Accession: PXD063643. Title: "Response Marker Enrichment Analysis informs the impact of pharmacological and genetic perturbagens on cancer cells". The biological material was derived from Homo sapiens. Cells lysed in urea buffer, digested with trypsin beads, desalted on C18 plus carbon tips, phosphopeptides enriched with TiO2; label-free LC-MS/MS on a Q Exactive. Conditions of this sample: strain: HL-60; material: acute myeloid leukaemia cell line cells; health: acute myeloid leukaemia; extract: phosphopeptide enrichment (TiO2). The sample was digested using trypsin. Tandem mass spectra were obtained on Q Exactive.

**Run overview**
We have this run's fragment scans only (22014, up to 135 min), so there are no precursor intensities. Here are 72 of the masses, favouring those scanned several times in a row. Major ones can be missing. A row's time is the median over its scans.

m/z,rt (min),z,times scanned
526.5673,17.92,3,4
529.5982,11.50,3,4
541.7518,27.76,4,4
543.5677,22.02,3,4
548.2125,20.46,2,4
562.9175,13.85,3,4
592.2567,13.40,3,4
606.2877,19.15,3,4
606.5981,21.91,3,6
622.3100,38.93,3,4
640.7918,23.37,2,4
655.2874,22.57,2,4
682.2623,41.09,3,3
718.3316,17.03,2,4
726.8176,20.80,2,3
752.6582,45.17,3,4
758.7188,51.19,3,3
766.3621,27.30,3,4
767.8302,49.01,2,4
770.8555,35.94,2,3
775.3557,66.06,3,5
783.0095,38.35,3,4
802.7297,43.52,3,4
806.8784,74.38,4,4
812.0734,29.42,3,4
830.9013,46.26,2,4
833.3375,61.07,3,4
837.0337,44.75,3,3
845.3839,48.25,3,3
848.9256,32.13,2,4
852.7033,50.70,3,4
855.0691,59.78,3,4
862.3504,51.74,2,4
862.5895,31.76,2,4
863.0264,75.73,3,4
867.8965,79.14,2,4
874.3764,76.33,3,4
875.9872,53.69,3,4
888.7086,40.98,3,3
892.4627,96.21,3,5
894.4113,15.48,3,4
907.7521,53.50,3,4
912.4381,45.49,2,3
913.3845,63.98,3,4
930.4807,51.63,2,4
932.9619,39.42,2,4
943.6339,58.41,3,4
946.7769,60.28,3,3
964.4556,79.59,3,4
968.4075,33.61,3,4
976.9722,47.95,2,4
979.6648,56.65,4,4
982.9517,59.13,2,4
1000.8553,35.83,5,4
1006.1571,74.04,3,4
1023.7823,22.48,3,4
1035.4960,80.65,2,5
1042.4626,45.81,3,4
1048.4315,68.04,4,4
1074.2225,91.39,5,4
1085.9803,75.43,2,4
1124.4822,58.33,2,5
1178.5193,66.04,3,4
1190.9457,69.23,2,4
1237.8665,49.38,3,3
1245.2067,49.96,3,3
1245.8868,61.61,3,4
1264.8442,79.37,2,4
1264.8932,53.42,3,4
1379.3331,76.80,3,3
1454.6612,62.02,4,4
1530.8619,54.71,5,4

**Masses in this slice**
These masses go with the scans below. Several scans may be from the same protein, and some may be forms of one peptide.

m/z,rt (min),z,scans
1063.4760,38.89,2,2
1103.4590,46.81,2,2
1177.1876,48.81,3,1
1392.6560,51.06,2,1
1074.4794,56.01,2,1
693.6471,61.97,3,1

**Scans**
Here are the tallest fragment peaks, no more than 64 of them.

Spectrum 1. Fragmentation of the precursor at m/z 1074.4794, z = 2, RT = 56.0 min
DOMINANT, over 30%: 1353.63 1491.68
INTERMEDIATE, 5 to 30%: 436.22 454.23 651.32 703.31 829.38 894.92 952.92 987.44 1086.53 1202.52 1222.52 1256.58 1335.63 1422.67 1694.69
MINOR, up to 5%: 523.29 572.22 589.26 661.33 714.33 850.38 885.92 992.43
Ion assignments:
y6 703.31
y7 +F 850.38
y8 +H 987.44
y11 +PAT 1256.58
y12 +P 1353.63
y15 +SSS(ph) 1694.69
y17^2 +PL 952.92
y12-18 1335.63
y13-98 1422.67
b6-18 523.29
b14-18^2 714.33
internal PDETE 572.22
internal PPATHF 651.32
Ranking: {"GSVPLSSS(ph)PPATHFPDETEI": "75%", "GSVPLSS(ph)SPPATHFPDETEI": "10%", "GSVPLS(ph)SSPPATHFPDETEI": "5%"}
Source protein: DNA topoisomerase 2-alpha (TOP2A, P11388)

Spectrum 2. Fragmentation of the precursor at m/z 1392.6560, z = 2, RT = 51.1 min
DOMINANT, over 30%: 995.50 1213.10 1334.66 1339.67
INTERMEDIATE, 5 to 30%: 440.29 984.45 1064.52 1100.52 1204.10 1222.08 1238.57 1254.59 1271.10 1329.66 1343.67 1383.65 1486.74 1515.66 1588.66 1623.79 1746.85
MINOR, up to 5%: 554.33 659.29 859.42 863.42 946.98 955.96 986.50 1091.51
Ion assignments:
y4 440.29
y5 +N 554.33
y12 1339.67
y13 +F 1486.74
y14 +H 1623.79
y17^2 +PAT 946.98
y18^2 +P 995.50
b24^2 1271.10
y18-18^2 986.50
b24-98^2 1222.08
p-98^2 1343.67
p-18^2 1383.65
Ranking: {"GSVPLSSS(ph)PPATHFPDETEITNPVPK": "50%", "GSVPLSS(ph)SPPATHFPDETEITNPVPK": "20%", "GSVPLS(ph)SSPPATHFPDETEITNPVPK": "15%"}
Source protein: DNA topoisomerase 2-alpha (TOP2A, P11388)

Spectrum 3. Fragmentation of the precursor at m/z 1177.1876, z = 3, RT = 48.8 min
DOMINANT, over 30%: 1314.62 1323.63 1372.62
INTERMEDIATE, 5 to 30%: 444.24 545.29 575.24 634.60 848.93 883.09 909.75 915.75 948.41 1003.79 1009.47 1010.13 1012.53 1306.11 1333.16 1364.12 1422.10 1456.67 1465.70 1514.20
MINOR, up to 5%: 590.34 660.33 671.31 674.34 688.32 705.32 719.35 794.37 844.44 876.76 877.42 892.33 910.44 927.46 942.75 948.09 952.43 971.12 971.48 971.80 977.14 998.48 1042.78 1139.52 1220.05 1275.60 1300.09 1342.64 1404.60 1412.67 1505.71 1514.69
Ion assignments:
y4 444.24
y5 +T 545.29
y6 +E 674.34
y8 +GL 844.44
y10 +PA 1012.53
y13 +NSE 1342.64
y16^2 +PTR 848.93
b6 688.32
y26-98^2 1372.62
b6-17 671.31
a6 660.33
Ranking: {"EYIPGQPPLS(ph)QSSDSS(ph)PTRNSEPAGLETPEAK": "15%", "EYIPGQPPLSQSS(ph)DSS(ph)PTRNSEPAGLETPEAK": "15%", "EYIPGQPPLSQS(ph)SDSS(ph)PTRNSEPAGLETPEAK": "15%", "EYIPGQPPLSQSSDS(ph)S(ph)PTRNSEPAGLETPEAK": "15%"}
Source protein: Bifunctional glutamate/proline--tRNA ligase (EPRS1, P07814), if the peptide is right

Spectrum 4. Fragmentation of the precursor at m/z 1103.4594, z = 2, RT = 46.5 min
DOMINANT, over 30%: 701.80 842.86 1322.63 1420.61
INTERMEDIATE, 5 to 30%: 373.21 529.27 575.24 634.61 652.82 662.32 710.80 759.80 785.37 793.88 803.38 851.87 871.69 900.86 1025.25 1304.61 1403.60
Ion assignments:
y3 +PTR 373.21
y13^2 759.80
y16^2 +PGQ 900.86
b7 785.37
y5-98 529.27
y13-98 1420.61
y13-98^2 710.80
y16-98^2 851.87
Ranking: {"EYIPGQPPLS(ph)QSSDSS(ph)PTR": "25%", "EYIPGQPPLSQS(ph)SDSS(ph)PTR": "25%", "EYIPGQPPLSQSS(ph)DSS(ph)PTR": "20%", "EYIPGQPPLS(ph)QSSDS(ph)SPTR": "5%"}
Source protein: Bifunctional glutamate/proline--tRNA ligase (EPRS1, P07814), if the peptide is right

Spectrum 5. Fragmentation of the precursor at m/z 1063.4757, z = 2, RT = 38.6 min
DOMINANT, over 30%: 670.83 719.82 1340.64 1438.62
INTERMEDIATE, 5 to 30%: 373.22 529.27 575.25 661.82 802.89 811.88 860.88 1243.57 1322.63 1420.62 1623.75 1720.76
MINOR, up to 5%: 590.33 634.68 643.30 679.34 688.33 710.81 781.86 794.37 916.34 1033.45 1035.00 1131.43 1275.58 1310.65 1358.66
Ion assignments:
y3 +PTR 373.22
y8 916.34
y10 +SQ 1131.43
y13 +PPL 1438.62
y13^2 719.82
y16 +PGQ 1720.76
y16^2 860.88
b6 688.33
y5-98 529.27
y10-98 1033.45
y13-98 1340.64
y13-18 1420.62
y13-98^2 670.83
y13-18^2 710.81
y16-98^2 811.88
internal PGQPPL 590.33
Ranking: {"EYIPGQPPLSQSSDSS(ph)PTR": "65%", "EYIPGQPPLSQSSDS(ph)SPTR": "15%"}
Source protein: Bifunctional glutamate/proline--tRNA ligase (EPRS1, P07814), if the peptide is right

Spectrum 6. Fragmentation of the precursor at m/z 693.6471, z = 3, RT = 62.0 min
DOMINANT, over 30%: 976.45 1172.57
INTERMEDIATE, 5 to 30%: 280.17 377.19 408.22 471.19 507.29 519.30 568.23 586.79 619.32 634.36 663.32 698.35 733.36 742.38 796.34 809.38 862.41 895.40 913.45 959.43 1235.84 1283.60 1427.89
Ion assignments:
y5 619.32
y6 +N 733.36
y7 +E 862.41
y8 +N 976.45
y10 +PV 1172.57
y10^2 586.79
y8-17 959.43
y11-17 1283.60
y12-18^2 698.35
b4-98 471.19
b7-98 809.38
Ranking: {"(ac)-MEVS(ph)PLQPVNENMQVNK": "90%"}
Source protein: DNA topoisomerase 2-alpha (TOP2A, P11388)

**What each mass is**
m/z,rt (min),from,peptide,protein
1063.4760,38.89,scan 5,EYIPGQPPLSQSSDSS(ph)PTR (uncertain),"EPRS1, if the peptide is right"
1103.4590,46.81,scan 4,EYIPGQPPLS(ph)QSSDSS(ph)PTR (only a guess),"EPRS1, if the peptide is right"
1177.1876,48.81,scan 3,EYIPGQPPLS(ph)QSSDSS(ph)PTRNSEPAGLETPEAK (only a guess),"EPRS1, if the peptide is right"
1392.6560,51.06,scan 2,GSVPLSSS(ph)PPATHFPDETEITNPVPK (site uncertain),TOP2A
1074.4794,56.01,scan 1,GSVPLSSS(ph)PPATHFPDETEI (site uncertain),TOP2A
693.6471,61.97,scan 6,(ac)-MEVS(ph)PLQPVNENMQVNK,TOP2A

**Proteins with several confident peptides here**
- Scans 1, 2 and 6: 3 peptides of DNA topoisomerase 2-alpha (TOP2A, P11388). These scans cover residues 1-17 and 1386-1411 of its 1531 residues.